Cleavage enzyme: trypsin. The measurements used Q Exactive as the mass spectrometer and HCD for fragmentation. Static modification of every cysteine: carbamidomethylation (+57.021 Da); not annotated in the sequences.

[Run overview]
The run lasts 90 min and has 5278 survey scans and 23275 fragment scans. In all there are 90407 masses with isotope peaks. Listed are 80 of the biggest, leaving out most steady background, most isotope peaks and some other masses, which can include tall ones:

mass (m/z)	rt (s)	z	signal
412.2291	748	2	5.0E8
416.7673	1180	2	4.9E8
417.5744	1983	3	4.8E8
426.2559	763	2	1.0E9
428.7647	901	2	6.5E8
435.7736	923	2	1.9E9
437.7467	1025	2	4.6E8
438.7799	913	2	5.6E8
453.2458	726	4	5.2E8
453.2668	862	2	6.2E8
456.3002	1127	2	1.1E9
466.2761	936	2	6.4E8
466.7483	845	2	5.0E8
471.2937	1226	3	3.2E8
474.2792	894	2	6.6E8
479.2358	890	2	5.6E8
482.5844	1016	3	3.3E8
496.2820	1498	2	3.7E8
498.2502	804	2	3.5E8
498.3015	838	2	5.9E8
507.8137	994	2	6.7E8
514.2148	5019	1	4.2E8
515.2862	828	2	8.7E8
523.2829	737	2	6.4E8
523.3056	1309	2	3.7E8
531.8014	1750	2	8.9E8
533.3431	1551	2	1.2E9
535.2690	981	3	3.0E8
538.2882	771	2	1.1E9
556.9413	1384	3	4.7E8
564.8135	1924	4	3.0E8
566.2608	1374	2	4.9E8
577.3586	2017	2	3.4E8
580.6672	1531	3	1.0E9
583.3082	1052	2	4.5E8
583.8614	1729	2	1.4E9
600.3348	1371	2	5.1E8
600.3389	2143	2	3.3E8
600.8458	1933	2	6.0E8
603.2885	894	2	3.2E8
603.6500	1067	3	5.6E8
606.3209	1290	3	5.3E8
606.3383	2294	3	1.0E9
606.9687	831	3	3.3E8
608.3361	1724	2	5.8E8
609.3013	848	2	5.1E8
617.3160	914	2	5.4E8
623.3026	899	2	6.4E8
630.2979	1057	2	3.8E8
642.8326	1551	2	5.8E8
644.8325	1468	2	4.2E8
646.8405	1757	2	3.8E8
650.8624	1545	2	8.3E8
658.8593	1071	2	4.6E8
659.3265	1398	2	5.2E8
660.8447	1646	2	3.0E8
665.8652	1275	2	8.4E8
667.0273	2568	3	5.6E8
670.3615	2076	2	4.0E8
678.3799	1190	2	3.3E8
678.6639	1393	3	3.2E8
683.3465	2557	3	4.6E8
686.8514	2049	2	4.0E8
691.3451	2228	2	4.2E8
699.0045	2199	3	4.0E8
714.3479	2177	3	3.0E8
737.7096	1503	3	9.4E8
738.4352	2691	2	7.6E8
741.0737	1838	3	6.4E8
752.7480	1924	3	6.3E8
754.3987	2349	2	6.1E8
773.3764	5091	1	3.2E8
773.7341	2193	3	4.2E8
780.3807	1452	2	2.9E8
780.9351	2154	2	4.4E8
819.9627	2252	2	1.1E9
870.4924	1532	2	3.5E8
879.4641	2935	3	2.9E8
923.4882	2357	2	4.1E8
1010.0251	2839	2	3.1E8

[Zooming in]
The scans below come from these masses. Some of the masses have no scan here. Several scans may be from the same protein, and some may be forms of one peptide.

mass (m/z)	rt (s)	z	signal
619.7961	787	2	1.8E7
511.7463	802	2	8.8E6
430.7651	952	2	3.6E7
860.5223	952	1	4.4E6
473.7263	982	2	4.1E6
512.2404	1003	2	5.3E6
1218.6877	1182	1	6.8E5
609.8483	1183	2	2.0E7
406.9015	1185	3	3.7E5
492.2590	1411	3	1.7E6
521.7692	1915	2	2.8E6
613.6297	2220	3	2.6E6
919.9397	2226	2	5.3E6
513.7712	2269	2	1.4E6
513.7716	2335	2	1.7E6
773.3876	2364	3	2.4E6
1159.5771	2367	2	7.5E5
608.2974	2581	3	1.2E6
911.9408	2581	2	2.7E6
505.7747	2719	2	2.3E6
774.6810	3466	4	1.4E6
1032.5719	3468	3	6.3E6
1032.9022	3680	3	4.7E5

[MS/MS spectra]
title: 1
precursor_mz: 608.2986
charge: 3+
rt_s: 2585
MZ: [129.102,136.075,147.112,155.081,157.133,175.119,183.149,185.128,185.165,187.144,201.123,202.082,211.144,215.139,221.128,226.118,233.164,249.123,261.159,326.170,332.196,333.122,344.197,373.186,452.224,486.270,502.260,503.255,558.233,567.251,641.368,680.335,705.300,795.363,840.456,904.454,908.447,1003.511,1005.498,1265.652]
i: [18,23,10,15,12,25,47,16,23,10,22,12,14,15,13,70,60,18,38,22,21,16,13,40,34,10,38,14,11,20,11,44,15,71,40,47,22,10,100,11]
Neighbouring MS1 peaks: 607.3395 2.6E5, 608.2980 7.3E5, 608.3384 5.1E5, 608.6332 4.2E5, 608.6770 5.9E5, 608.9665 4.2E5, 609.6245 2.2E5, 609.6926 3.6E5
Peaks accounted for: 175.119 -> y1 | 452.224 -> y3 | 567.251 -> y4 | 680.335 -> y5 | 795.363 -> y6 | 908.447 -> y7 | 1005.498 -> y8 | 503.255 -> y8^2 | 1265.652 -> y10 | 202.082 -> b2 | 333.122 -> b3 | 558.233 -> b5 | 705.300 -> b6 | 326.170 -> PID internal | 373.186 -> PQF internal | 486.270 -> PQFL internal | 136.075 -> immonium Y
Putative peptide: NSMPQFLPIDIDNYR
Confidence: 99%
Other contenders: -
Source protein: Type IV pilus assembly protein PilM (Cthe_0656, A3DD62, Acetivibrio thermocellus)

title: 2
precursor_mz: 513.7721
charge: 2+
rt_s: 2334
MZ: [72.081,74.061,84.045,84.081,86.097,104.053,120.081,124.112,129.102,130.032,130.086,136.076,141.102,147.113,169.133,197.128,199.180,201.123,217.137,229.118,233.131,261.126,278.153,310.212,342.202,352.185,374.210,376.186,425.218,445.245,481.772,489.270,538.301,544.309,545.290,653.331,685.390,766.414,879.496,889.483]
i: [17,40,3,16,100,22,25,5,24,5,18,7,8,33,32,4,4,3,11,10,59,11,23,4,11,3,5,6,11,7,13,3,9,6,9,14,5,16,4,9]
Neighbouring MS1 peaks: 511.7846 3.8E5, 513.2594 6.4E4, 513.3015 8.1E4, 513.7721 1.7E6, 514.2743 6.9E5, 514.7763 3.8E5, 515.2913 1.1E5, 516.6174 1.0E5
Peaks accounted for: 147.113 -> y1 | 278.153 -> y2 | 425.218 -> y3 | 538.301 -> y4 | 653.331 -> y5 | 766.414 -> y6 | 879.496 -> y7 | 261.126 -> b2 | 374.210 -> b3 | 129.102 -> y1-H2O | 130.086 -> y1-NH3 | 197.128 -> b2-CH4SO | 310.212 -> b3-CH4SO | 685.390 -> b6-CH4SO | 233.131 -> a2 | 481.772 -> parent-CH4SO^2 | 201.123 -> LD-CO internal | 229.118 -> LD internal | 342.202 -> LLD internal | 376.186 -> DLF internal | 489.270 -> LDLF internal | 84.081 -> immonium K-NH3 | 86.097 -> immonium L/I | 104.053 -> immonium M | 120.081 -> immonium F
Putative peptide: M[Oxidation]LLDLFMK
Confidence: 99%
Other contenders: -
Source protein: Type IV pilus assembly protein PilM (Cthe_0656, A3DD62, Acetivibrio thermocellus)

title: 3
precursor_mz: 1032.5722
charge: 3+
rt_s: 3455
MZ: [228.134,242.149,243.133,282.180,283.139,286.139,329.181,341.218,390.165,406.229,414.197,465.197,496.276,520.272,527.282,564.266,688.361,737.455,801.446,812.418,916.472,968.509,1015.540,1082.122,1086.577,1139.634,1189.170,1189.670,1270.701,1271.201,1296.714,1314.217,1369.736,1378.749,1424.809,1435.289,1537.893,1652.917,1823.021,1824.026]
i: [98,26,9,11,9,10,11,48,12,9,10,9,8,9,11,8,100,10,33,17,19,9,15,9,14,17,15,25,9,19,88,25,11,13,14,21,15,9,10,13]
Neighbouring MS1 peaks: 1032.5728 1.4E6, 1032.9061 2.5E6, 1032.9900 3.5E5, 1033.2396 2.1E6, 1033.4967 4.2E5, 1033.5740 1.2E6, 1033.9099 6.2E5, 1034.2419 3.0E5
Peaks accounted for: 406.229 -> y4 | 520.272 -> y5 | 688.361 -> y7 | 801.446 -> y8 | 916.472 -> y9 | 1015.540 -> y10 | 1086.577 -> y11 | 1296.714 -> y13 | 1424.809 -> y14 | 1537.893 -> y15 | 1652.917 -> y16 | 1823.021 -> y18 | 1082.122 -> y21^2 | 1139.634 -> y22^2 | 1189.170 -> y23^2 | 1270.701 -> y24^2 | 1314.217 -> y25^2 | 228.134 -> b2 | 341.218 -> b3 | 1369.736 -> y26-NH3^2 | 242.149 -> LQ internal | 282.180 -> PLA internal | 283.139 -> PAN internal | 286.139 -> GLD internal | 329.181 -> LQS internal | 414.197 -> QGLD internal | 465.197 -> SYVD internal | 496.276 -> PLAVD internal | 1189.670 -> y23^2 iso1 | 1271.201 -> y24^2 iso1 | 1824.026 -> y18 iso1
Putative peptide: NILQSYVDVLQGLDLKPLAVDIPANSTAK
Confidence: 99%
Other contenders: -
Source protein: Type IV pilus assembly protein PilM (Cthe_0656, A3DD62, Acetivibrio thermocellus)

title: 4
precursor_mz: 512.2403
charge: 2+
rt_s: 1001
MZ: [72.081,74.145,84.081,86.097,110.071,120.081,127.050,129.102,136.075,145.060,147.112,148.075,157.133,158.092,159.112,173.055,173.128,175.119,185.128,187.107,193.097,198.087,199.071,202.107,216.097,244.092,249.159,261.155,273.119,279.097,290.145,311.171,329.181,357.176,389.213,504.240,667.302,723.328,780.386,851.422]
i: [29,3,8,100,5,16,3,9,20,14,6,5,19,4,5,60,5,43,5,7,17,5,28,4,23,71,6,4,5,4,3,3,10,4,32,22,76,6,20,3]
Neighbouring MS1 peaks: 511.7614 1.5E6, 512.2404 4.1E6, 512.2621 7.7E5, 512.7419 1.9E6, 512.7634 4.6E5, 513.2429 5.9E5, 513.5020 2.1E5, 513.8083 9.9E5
Peaks accounted for: 175.119 -> y1 | 290.145 -> y2 | 389.213 -> y3 | 504.240 -> y4 | 667.302 -> y5 | 780.386 -> y6 | 851.422 -> y7 | 173.055 -> b2 | 244.092 -> b3 | 357.176 -> b4 | 158.092 -> y1-NH3 | 273.119 -> y2-NH3 | 145.060 -> a2 | 216.097 -> a3 | 329.181 -> a4 | 157.133 -> AI-CO internal | 185.128 -> AI internal | 279.097 -> YD internal | 72.081 -> immonium V | 86.097 -> immonium L/I | 136.075 -> immonium Y
Putative peptide: N[Deamidated]GAIYDVDR
Confidence: 98%
Other contenders: -
Source protein: Type IV pilus assembly protein PilM (Cthe_0656, A3DD62, Acetivibrio thermocellus)

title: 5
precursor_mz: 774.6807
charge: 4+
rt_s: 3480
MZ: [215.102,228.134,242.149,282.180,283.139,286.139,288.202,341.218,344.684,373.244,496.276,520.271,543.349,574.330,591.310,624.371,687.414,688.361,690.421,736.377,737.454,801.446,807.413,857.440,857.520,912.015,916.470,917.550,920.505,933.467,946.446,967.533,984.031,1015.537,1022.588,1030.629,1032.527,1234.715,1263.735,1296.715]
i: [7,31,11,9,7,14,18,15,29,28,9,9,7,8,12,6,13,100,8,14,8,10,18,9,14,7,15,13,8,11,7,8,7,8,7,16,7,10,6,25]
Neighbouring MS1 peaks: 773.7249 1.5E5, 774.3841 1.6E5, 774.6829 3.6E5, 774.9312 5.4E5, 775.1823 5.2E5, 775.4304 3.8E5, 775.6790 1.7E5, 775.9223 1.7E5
The same neutral mass as scan 3, at another charge and at about the same time. Shared peaks include scan 3's b2, b3, y5, y7, y8, y9, y10 and y13.
Peaks accounted for: 520.271 -> y5 | 591.310 -> y6 | 688.361 -> y7 | 344.684 -> y7^2 | 801.446 -> y8 | 916.470 -> y9 | 1015.537 -> y10 | 1296.715 -> y13 | 912.015 -> y18^2 | 228.134 -> b2 | 341.218 -> b3 | 933.467 -> b8 | 1032.527 -> b9 | 967.533 -> y19-NH3^2 | 215.102 -> VD internal | 242.149 -> LQ internal | 282.180 -> PLA internal | 283.139 -> PAN internal | 286.139 -> GLD internal | 496.276 -> PLAVD internal
Putative peptide: NILQSYVDVLQGLDLKPLAVDIPANSTAK
Confidence: 90%
Other contenders: -
Source protein: Type IV pilus assembly protein PilM (Cthe_0656, A3DD62, Acetivibrio thermocellus)

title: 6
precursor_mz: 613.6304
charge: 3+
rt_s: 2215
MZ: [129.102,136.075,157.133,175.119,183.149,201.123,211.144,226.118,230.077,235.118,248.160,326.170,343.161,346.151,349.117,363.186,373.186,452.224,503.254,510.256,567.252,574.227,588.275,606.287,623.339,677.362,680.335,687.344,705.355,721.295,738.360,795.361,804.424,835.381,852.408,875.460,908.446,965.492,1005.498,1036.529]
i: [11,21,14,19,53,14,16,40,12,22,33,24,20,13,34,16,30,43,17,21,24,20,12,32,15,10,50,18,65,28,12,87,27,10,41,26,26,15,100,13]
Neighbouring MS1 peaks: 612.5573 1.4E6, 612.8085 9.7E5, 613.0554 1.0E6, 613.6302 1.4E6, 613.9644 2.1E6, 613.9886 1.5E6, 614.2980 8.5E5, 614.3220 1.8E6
Compared with scan 1, the neutral mass is about 16.00 Da heavier. Recurring here: scan 1's y1, y3, y4, y5, y6, y7, y8 and y8^2. Shifted by that mass: scan 1's b3 to 349.117, b5 to 574.227, b6 to 721.295.
Peaks accounted for: 175.119 -> y1 | 452.224 -> y3 | 567.252 -> y4 | 680.335 -> y5 | 795.361 -> y6 | 908.446 -> y7 | 1005.498 -> y8 | 503.254 -> y8^2 | 349.117 -> b3 | 574.227 -> b5 | 721.295 -> b6 | 183.149 -> LP-CO internal | 211.144 -> LP internal | 226.118 -> PQ internal | 230.077 -> DN internal | 326.170 -> PID internal | 343.161 -> IDN internal | 373.186 -> PQF internal | 136.075 -> immonium Y
Putative peptide: NSM[Oxidation]PQFLPIDIDNYR
Confidence: 99%
Other contenders: -
Source protein: Type IV pilus assembly protein PilM (Cthe_0656, A3DD62, Acetivibrio thermocellus)

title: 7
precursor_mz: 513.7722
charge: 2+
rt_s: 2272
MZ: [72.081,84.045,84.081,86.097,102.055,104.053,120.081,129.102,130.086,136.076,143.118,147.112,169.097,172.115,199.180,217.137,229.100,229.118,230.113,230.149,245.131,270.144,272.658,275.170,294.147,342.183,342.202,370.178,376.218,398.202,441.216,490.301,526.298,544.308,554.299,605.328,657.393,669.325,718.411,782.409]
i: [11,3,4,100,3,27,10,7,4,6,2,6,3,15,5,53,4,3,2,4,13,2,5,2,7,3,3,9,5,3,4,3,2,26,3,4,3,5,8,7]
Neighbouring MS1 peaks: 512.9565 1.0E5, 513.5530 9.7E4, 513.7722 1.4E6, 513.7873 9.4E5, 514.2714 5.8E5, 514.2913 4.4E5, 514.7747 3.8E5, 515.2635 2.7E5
Peaks accounted for: 147.112 -> y1 | 294.147 -> y2 | 441.216 -> y3 | 554.299 -> y4 | 669.325 -> y5 | 782.409 -> y6 | 245.131 -> b2 | 129.102 -> y1-H2O | 130.086 -> y1-NH3 | 230.149 -> y2-CH4SO | 490.301 -> y4-CH4SO | 605.328 -> y5-CH4SO | 718.411 -> y6-CH4SO | 217.137 -> a2 | 229.118 -> LD internal | 342.202 -> LLD internal | 84.081 -> immonium K-NH3 | 86.097 -> immonium L/I | 104.053 -> immonium M | 120.081 -> immonium F
Putative peptide: MLLDLFM[Oxidation]K
Confidence: 99%
Other contenders: -
Source protein: Type IV pilus assembly protein PilM (Cthe_0656, A3DD62, Acetivibrio thermocellus)

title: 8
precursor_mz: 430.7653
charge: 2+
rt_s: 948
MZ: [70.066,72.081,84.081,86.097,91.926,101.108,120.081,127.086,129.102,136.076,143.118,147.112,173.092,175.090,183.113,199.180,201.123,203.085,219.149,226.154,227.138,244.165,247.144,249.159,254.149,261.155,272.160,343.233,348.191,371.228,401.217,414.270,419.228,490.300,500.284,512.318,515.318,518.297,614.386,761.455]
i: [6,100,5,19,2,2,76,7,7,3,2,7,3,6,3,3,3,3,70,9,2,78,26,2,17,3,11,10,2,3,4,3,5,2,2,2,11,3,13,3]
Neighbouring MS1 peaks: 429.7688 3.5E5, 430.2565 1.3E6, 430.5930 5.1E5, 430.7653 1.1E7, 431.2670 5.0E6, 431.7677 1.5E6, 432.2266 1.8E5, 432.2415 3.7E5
Peaks accounted for: 147.112 -> y1 | 244.165 -> y2 | 343.233 -> y3 | 414.270 -> y4 | 515.318 -> y5 | 614.386 -> y6 | 761.455 -> y7 | 247.144 -> b2 | 518.297 -> b5 | 129.102 -> y1-H2O | 226.154 -> y2-H2O | 227.138 -> y2-NH3 | 249.159 -> y5-H2O^2 | 500.284 -> b5-H2O | 219.149 -> a2 | 490.300 -> a5 | 173.092 -> TA internal | 183.113 -> VT-H2O internal | 201.123 -> VT internal | 254.149 -> VTA-H2O internal | 272.160 -> VTA internal | 348.191 -> FVT internal | 371.228 -> VTAV internal | 419.228 -> FVTA internal | 70.066 -> immonium P | 72.081 -> immonium V | 84.081 -> immonium K-NH3 | 101.108 -> immonium K | 120.081 -> immonium F
Putative peptide: VFVTAVPK
Confidence: 99%
Other contenders: -
Source protein: Type IV pilus assembly protein PilM (Cthe_0656, A3DD62, Acetivibrio thermocellus)

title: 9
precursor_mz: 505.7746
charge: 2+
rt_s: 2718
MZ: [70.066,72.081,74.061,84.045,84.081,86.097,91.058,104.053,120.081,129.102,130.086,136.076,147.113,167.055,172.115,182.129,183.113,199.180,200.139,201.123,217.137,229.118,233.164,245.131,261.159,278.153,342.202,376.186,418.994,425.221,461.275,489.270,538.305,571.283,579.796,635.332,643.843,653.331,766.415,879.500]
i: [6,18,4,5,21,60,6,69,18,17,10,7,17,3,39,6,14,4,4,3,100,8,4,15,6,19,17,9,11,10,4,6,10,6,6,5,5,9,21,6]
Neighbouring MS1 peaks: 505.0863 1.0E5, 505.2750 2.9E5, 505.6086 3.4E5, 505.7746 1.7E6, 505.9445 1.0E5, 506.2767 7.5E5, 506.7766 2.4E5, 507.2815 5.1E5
Against scan 2, this peptide measures about 16.00 Da lighter. Shared peaks include scan 2's y1, y2, y3, y4, y5, y6 and y7. Shifted by that mass: that scan's b2 to 245.131.
Peaks accounted for: 147.113 -> y1 | 278.153 -> y2 | 425.221 -> y3 | 538.305 -> y4 | 653.331 -> y5 | 766.415 -> y6 | 879.500 -> y7 | 245.131 -> b2 | 129.102 -> y1-H2O | 130.086 -> y1-NH3 | 217.137 -> a2 | 201.123 -> LD-CO internal | 229.118 -> LD internal | 233.164 -> LF-CO internal | 261.159 -> LF internal | 342.202 -> LLD internal | 376.186 -> DLF internal | 489.270 -> LDLF internal | 84.081 -> immonium K-NH3 | 86.097 -> immonium L/I | 104.053 -> immonium M | 120.081 -> immonium F
Putative peptide: MLLDLFMK
Confidence: 99%
Other contenders: -
Source protein: Type IV pilus assembly protein PilM (Cthe_0656, A3DD62, Acetivibrio thermocellus)

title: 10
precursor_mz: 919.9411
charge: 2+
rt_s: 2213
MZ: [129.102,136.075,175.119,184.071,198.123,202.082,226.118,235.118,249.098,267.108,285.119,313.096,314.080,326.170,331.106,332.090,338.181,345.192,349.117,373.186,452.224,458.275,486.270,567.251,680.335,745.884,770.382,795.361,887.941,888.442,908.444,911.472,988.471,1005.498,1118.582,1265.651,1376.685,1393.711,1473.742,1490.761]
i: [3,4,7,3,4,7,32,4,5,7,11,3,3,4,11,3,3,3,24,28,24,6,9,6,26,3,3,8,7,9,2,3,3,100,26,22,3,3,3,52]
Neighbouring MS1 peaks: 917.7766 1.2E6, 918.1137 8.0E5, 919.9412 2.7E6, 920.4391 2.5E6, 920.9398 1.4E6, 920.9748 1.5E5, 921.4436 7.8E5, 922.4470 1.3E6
Same neutral mass as scan 6, in a different charge state and at about the same time. Recurring here: that scan's b3, y1, y3, y4, y5, y6, y7 and y8.
Peaks accounted for: 175.119 -> y1 | 338.181 -> y2 | 452.224 -> y3 | 567.251 -> y4 | 680.335 -> y5 | 795.361 -> y6 | 908.444 -> y7 | 1005.498 -> y8 | 1118.582 -> y9 | 1265.651 -> y10 | 1393.711 -> y11 | 1490.761 -> y12 | 745.884 -> y12^2 | 202.082 -> b2 | 349.117 -> b3 | 988.471 -> y8-NH3 | 1376.685 -> y11-NH3 | 1473.742 -> y12-NH3 | 184.071 -> b2-H2O | 285.119 -> b3-CH4SO | 331.106 -> b3-H2O | 332.090 -> b3-NH3 | 770.382 -> b7-CH4SO | 887.941 -> parent-CH4SO^2 | 198.123 -> PQ-CO internal | 226.118 -> PQ internal | 326.170 -> PID internal | 373.186 -> PQF internal | 486.270 -> PQFL internal | 136.075 -> immonium Y | 888.442 -> parent-CH4SO^2 iso1
Putative peptide: NSM[Oxidation]PQFLPIDIDNYR
Confidence: 99%
Other contenders: -
Source protein: Type IV pilus assembly protein PilM (Cthe_0656, A3DD62, Acetivibrio thermocellus)

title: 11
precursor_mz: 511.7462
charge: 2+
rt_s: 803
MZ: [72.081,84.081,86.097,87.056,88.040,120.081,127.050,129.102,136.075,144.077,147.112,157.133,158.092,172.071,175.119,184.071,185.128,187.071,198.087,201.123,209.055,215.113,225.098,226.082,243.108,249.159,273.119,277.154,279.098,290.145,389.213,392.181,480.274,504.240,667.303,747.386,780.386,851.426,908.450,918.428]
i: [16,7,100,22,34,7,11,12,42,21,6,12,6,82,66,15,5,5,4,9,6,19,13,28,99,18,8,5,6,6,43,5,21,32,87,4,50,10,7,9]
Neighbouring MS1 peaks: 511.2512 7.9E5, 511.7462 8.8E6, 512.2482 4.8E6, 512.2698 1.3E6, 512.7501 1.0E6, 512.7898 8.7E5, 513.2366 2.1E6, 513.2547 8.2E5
Against scan 4, the neutral mass is about 0.99 Da lighter. Shared peaks include that scan's y1, y2, y3, y4, y5, y6 and y7. Moved by the same mass: that scan's b2 to 172.071, b3 to 243.108.
Peaks accounted for: 175.119 -> y1 | 290.145 -> y2 | 389.213 -> y3 | 504.240 -> y4 | 667.303 -> y5 | 780.386 -> y6 | 851.426 -> y7 | 908.450 -> y8 | 172.071 -> b2 | 243.108 -> b3 | 158.092 -> y1-NH3 | 273.119 -> y2-NH3 | 225.098 -> b3-H2O | 226.082 -> b3-NH3 | 87.056 -> a1 | 144.077 -> a2 | 215.113 -> a3 | 157.133 -> AI-CO internal | 185.128 -> AI internal | 249.159 -> IY-CO internal | 277.154 -> IY internal | 279.098 -> YD internal | 392.181 -> IYD internal | 72.081 -> immonium V | 86.097 -> immonium L/I | 88.040 -> immonium D | 136.075 -> immonium Y
Putative peptide: NGAIYDVDR
Confidence: 99%
Other contenders: -
Source protein: Type IV pilus assembly protein PilM (Cthe_0656, A3DD62, Acetivibrio thermocellus)

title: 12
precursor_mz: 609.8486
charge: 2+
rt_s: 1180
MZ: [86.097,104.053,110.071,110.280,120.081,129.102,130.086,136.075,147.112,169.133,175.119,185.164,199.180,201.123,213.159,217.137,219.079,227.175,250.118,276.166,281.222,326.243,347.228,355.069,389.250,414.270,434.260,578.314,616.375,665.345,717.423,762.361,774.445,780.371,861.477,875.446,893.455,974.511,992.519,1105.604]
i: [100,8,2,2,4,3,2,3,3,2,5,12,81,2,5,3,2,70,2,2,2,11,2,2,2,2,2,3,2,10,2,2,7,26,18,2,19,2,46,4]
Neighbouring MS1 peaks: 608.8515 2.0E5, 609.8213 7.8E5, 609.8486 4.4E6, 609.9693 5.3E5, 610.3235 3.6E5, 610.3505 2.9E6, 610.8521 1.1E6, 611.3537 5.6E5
Peaks accounted for: 175.119 -> y1 | 276.166 -> y2 | 389.250 -> y3 | 616.375 -> y5 | 717.423 -> y6 | 774.445 -> y7 | 861.477 -> y8 | 992.519 -> y9 | 1105.604 -> y10 | 227.175 -> b2 | 974.511 -> y9-H2O | 199.180 -> a2 | 219.079 -> MS internal | 86.097 -> immonium L/I | 104.053 -> immonium M
Putative peptide: IIMSGTNIITR
Confidence: 99%
Other contenders: -
Source protein: Type IV pilus assembly protein PilM (Cthe_0656, A3DD62, Acetivibrio thermocellus)

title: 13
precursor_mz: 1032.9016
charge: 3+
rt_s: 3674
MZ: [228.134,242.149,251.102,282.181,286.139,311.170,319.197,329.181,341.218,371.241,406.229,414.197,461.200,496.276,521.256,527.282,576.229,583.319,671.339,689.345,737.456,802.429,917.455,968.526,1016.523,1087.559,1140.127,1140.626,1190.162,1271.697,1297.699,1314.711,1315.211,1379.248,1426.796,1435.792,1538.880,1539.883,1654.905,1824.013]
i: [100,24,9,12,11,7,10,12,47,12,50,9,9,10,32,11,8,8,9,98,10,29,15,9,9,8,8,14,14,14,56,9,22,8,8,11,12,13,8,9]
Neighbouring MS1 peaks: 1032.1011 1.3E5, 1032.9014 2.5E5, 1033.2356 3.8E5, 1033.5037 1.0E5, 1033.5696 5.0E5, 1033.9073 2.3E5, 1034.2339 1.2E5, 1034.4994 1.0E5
Compared with scan 3, the neutral mass is about 0.99 Da heavier. Shared peaks include scan 3's b2, b3 and y4. Moved by the same mass: scan 3's y5 to 521.256, y7 to 689.345, y8 to 802.429, y9 to 917.455, y10 to 1016.523.
Peaks accounted for: 319.197 -> y3 | 406.229 -> y4 | 521.256 -> y5 | 689.345 -> y7 | 802.429 -> y8 | 917.455 -> y9 | 1016.523 -> y10 | 1087.559 -> y11 | 1297.699 -> y13 | 1538.880 -> y15 | 1824.013 -> y18 | 1140.127 -> y22^2 | 1314.711 -> y25^2 | 228.134 -> b2 | 341.218 -> b3 | 671.339 -> y7-H2O | 242.149 -> LQ internal | 251.102 -> SY internal | 282.181 -> PLA internal | 286.139 -> GLD internal | 311.170 -> LQS-H2O internal | 329.181 -> LQS internal | 414.197 -> QGLD internal | 496.276 -> PLAVD internal | 1140.626 -> y22^2 iso1 | 1315.211 -> y25^2 iso1 | 1539.883 -> y15 iso1
Putative peptide: NILQSYVDVLQGLDLKPLAVDIPAN[Deamidated]STAK
Confidence: 99%
Other contenders: -
Source protein: Type IV pilus assembly protein PilM (Cthe_0656, A3DD62, Acetivibrio thermocellus)

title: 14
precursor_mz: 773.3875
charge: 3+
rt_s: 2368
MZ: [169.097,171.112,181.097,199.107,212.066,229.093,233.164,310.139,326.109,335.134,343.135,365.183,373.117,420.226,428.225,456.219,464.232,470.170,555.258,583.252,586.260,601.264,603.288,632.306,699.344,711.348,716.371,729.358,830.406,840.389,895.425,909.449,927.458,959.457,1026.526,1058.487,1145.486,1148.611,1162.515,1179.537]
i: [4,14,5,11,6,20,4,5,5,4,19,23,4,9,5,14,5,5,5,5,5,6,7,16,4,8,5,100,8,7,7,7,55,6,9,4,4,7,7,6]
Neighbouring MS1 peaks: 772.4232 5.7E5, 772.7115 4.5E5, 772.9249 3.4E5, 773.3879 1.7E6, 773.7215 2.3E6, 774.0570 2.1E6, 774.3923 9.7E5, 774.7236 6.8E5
Peaks accounted for: 420.226 -> y3 | 632.306 -> y5 | 729.358 -> y6 | 365.183 -> y6^2 | 830.406 -> y7 | 927.458 -> y8 | 464.232 -> y8^2 | 1026.526 -> y9 | 229.093 -> b2 | 343.135 -> b3 | 456.219 -> b4 | 603.288 -> b5 | 716.371 -> b6 | 959.457 -> b8 | 1179.537 -> b10 | 711.348 -> y6-H2O | 909.449 -> y8-H2O | 212.066 -> b2-NH3 | 326.109 -> b3-NH3 | 586.260 -> b5-NH3 | 699.344 -> b6-NH3 | 1162.515 -> b10-NH3 | 428.225 -> a4 | 171.112 -> GI internal | 181.097 -> PT-H2O internal | 199.107 -> PT internal | 310.139 -> PPD internal | 335.134 -> NYG internal | 373.117 -> PDC internal | 470.170 -> PPDC internal | 583.252 -> PPDCI internal
Putative peptide: NNNIFIENYGIVPTPPDCIK
Confidence: 99%
Other contenders: -
Source protein: Type IV pilus assembly protein PilM (Cthe_0656, A3DD62, Acetivibrio thermocellus)

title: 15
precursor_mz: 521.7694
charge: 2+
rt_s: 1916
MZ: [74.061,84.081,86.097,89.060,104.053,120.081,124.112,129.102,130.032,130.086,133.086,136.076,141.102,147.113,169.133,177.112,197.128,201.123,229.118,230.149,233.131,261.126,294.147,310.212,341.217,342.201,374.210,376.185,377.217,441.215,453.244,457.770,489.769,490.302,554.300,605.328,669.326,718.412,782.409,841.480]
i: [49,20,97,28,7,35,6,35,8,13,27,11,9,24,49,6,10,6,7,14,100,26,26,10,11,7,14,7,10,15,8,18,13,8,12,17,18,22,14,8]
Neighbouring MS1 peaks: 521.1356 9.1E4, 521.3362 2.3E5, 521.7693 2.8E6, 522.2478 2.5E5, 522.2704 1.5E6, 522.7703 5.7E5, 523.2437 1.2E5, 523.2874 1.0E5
Relative to scan 7, this peptide measures about 15.99 Da heavier. Shared peaks include that scan's y1, y2, y3, y4, y5 and y6. Moved by the same mass: scan 7's b2 to 261.126.
Peaks accounted for: 147.113 -> y1 | 294.147 -> y2 | 441.215 -> y3 | 554.300 -> y4 | 669.326 -> y5 | 782.409 -> y6 | 261.126 -> b2 | 374.210 -> b3 | 129.102 -> y1-H2O | 130.086 -> y1-NH3 | 230.149 -> y2-CH4SO | 377.217 -> y3-CH4SO | 490.302 -> y4-CH4SO | 605.328 -> y5-CH4SO | 718.412 -> y6-CH4SO | 197.128 -> b2-CH4SO | 310.212 -> b3-CH4SO | 233.131 -> a2 | 489.769 -> parent-CH4SO^2 | 201.123 -> LD-CO internal | 229.118 -> LD internal | 342.201 -> LLD internal | 376.185 -> DLF internal | 84.081 -> immonium K-NH3 | 86.097 -> immonium L/I | 104.053 -> immonium M | 120.081 -> immonium F
Putative peptide: M[Oxidation]LLDLFM[Oxidation]K
Confidence: 99%
Other contenders: -
Source protein: Type IV pilus assembly protein PilM (Cthe_0656, A3DD62, Acetivibrio thermocellus)

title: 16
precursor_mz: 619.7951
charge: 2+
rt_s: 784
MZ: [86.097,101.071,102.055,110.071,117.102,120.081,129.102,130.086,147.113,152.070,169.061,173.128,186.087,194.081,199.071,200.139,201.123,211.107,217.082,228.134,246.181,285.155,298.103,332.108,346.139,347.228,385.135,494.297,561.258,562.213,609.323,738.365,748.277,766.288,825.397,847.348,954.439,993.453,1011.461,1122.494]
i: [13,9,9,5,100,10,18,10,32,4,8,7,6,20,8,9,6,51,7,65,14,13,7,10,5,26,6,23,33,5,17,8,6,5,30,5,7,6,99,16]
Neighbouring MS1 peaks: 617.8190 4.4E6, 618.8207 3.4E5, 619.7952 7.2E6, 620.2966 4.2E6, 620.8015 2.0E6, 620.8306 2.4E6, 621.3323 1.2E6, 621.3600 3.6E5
Peaks accounted for: 147.113 -> y1 | 246.181 -> y2 | 347.228 -> y3 | 494.297 -> y4 | 609.323 -> y5 | 738.365 -> y6 | 825.397 -> y7 | 954.439 -> y8 | 1011.461 -> y9 | 228.134 -> b2 | 285.155 -> b3 | 129.102 -> y1-H2O | 130.086 -> y1-NH3 | 993.453 -> y9-H2O | 1122.494 -> y10-NH3 | 561.258 -> y10-H2O^2 | 211.107 -> b2-NH3 | 200.139 -> a2 | 173.128 -> TV-CO internal | 186.087 -> QG internal | 199.071 -> ES-H2O internal | 201.123 -> TV internal | 217.082 -> ES internal | 332.108 -> SED internal | 101.071 -> immonium Q | 102.055 -> immonium E | 120.081 -> immonium F
Putative peptide: VQGESEDFTVK
Confidence: 90%
Other contenders: -
Source protein: Type IV pilus assembly protein PilM (Cthe_0656, A3DD62, Acetivibrio thermocellus)

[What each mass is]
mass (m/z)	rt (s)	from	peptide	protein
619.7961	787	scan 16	VQGESEDFTVK	Type IV pilus assembly protein PilM (A3DD62)
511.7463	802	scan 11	NGAIYDVDR	Type IV pilus assembly protein PilM (A3DD62)
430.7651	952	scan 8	VFVTAVPK	Type IV pilus assembly protein PilM (A3DD62)
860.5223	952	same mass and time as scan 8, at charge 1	VFVTAVPK	Type IV pilus assembly protein PilM (A3DD62)
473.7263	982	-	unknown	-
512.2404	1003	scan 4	N[Deamidated]GAIYDVDR	Type IV pilus assembly protein PilM (A3DD62)
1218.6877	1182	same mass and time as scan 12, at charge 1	IIMSGTNIITR	Type IV pilus assembly protein PilM (A3DD62)
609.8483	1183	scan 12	IIMSGTNIITR	Type IV pilus assembly protein PilM (A3DD62)
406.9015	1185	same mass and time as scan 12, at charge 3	IIMSGTNIITR	Type IV pilus assembly protein PilM (A3DD62)
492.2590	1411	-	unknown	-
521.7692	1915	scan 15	M[Oxidation]LLDLFM[Oxidation]K	Type IV pilus assembly protein PilM (A3DD62)
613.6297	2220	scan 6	NSM[Oxidation]PQFLPIDIDNYR	Type IV pilus assembly protein PilM (A3DD62)
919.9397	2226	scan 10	NSM[Oxidation]PQFLPIDIDNYR	Type IV pilus assembly protein PilM (A3DD62)
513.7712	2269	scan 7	MLLDLFM[Oxidation]K	Type IV pilus assembly protein PilM (A3DD62)
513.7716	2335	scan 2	M[Oxidation]LLDLFMK	Type IV pilus assembly protein PilM (A3DD62)
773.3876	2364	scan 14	NNNIFIENYGIVPTPPDCIK	Type IV pilus assembly protein PilM (A3DD62)
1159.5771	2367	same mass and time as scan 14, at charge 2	NNNIFIENYGIVPTPPDCIK	Type IV pilus assembly protein PilM (A3DD62)
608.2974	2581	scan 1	NSMPQFLPIDIDNYR	Type IV pilus assembly protein PilM (A3DD62)
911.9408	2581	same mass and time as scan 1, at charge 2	NSMPQFLPIDIDNYR	Type IV pilus assembly protein PilM (A3DD62)
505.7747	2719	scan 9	MLLDLFMK	Type IV pilus assembly protein PilM (A3DD62)
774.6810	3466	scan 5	NILQSYVDVLQGLDLKPLAVDIPANSTAK	Type IV pilus assembly protein PilM (A3DD62)
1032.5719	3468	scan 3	NILQSYVDVLQGLDLKPLAVDIPANSTAK	Type IV pilus assembly protein PilM (A3DD62)
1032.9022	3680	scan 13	NILQSYVDVLQGLDLKPLAVDIPAN[Deamidated]STAK	Type IV pilus assembly protein PilM (A3DD62)

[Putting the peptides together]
- Scans 1, 2, 3, 4, 5, 6, 7, 8, 9, 10, 11, 12, 13, 14, 15 and 16: 8 peptides of Type IV pilus assembly protein PilM (Cthe_0656, A3DD62, Acetivibrio thermocellus). These scans cover residues 1-8, 32-60, 81-91, 98-123 and 142-178 of its 368 residues.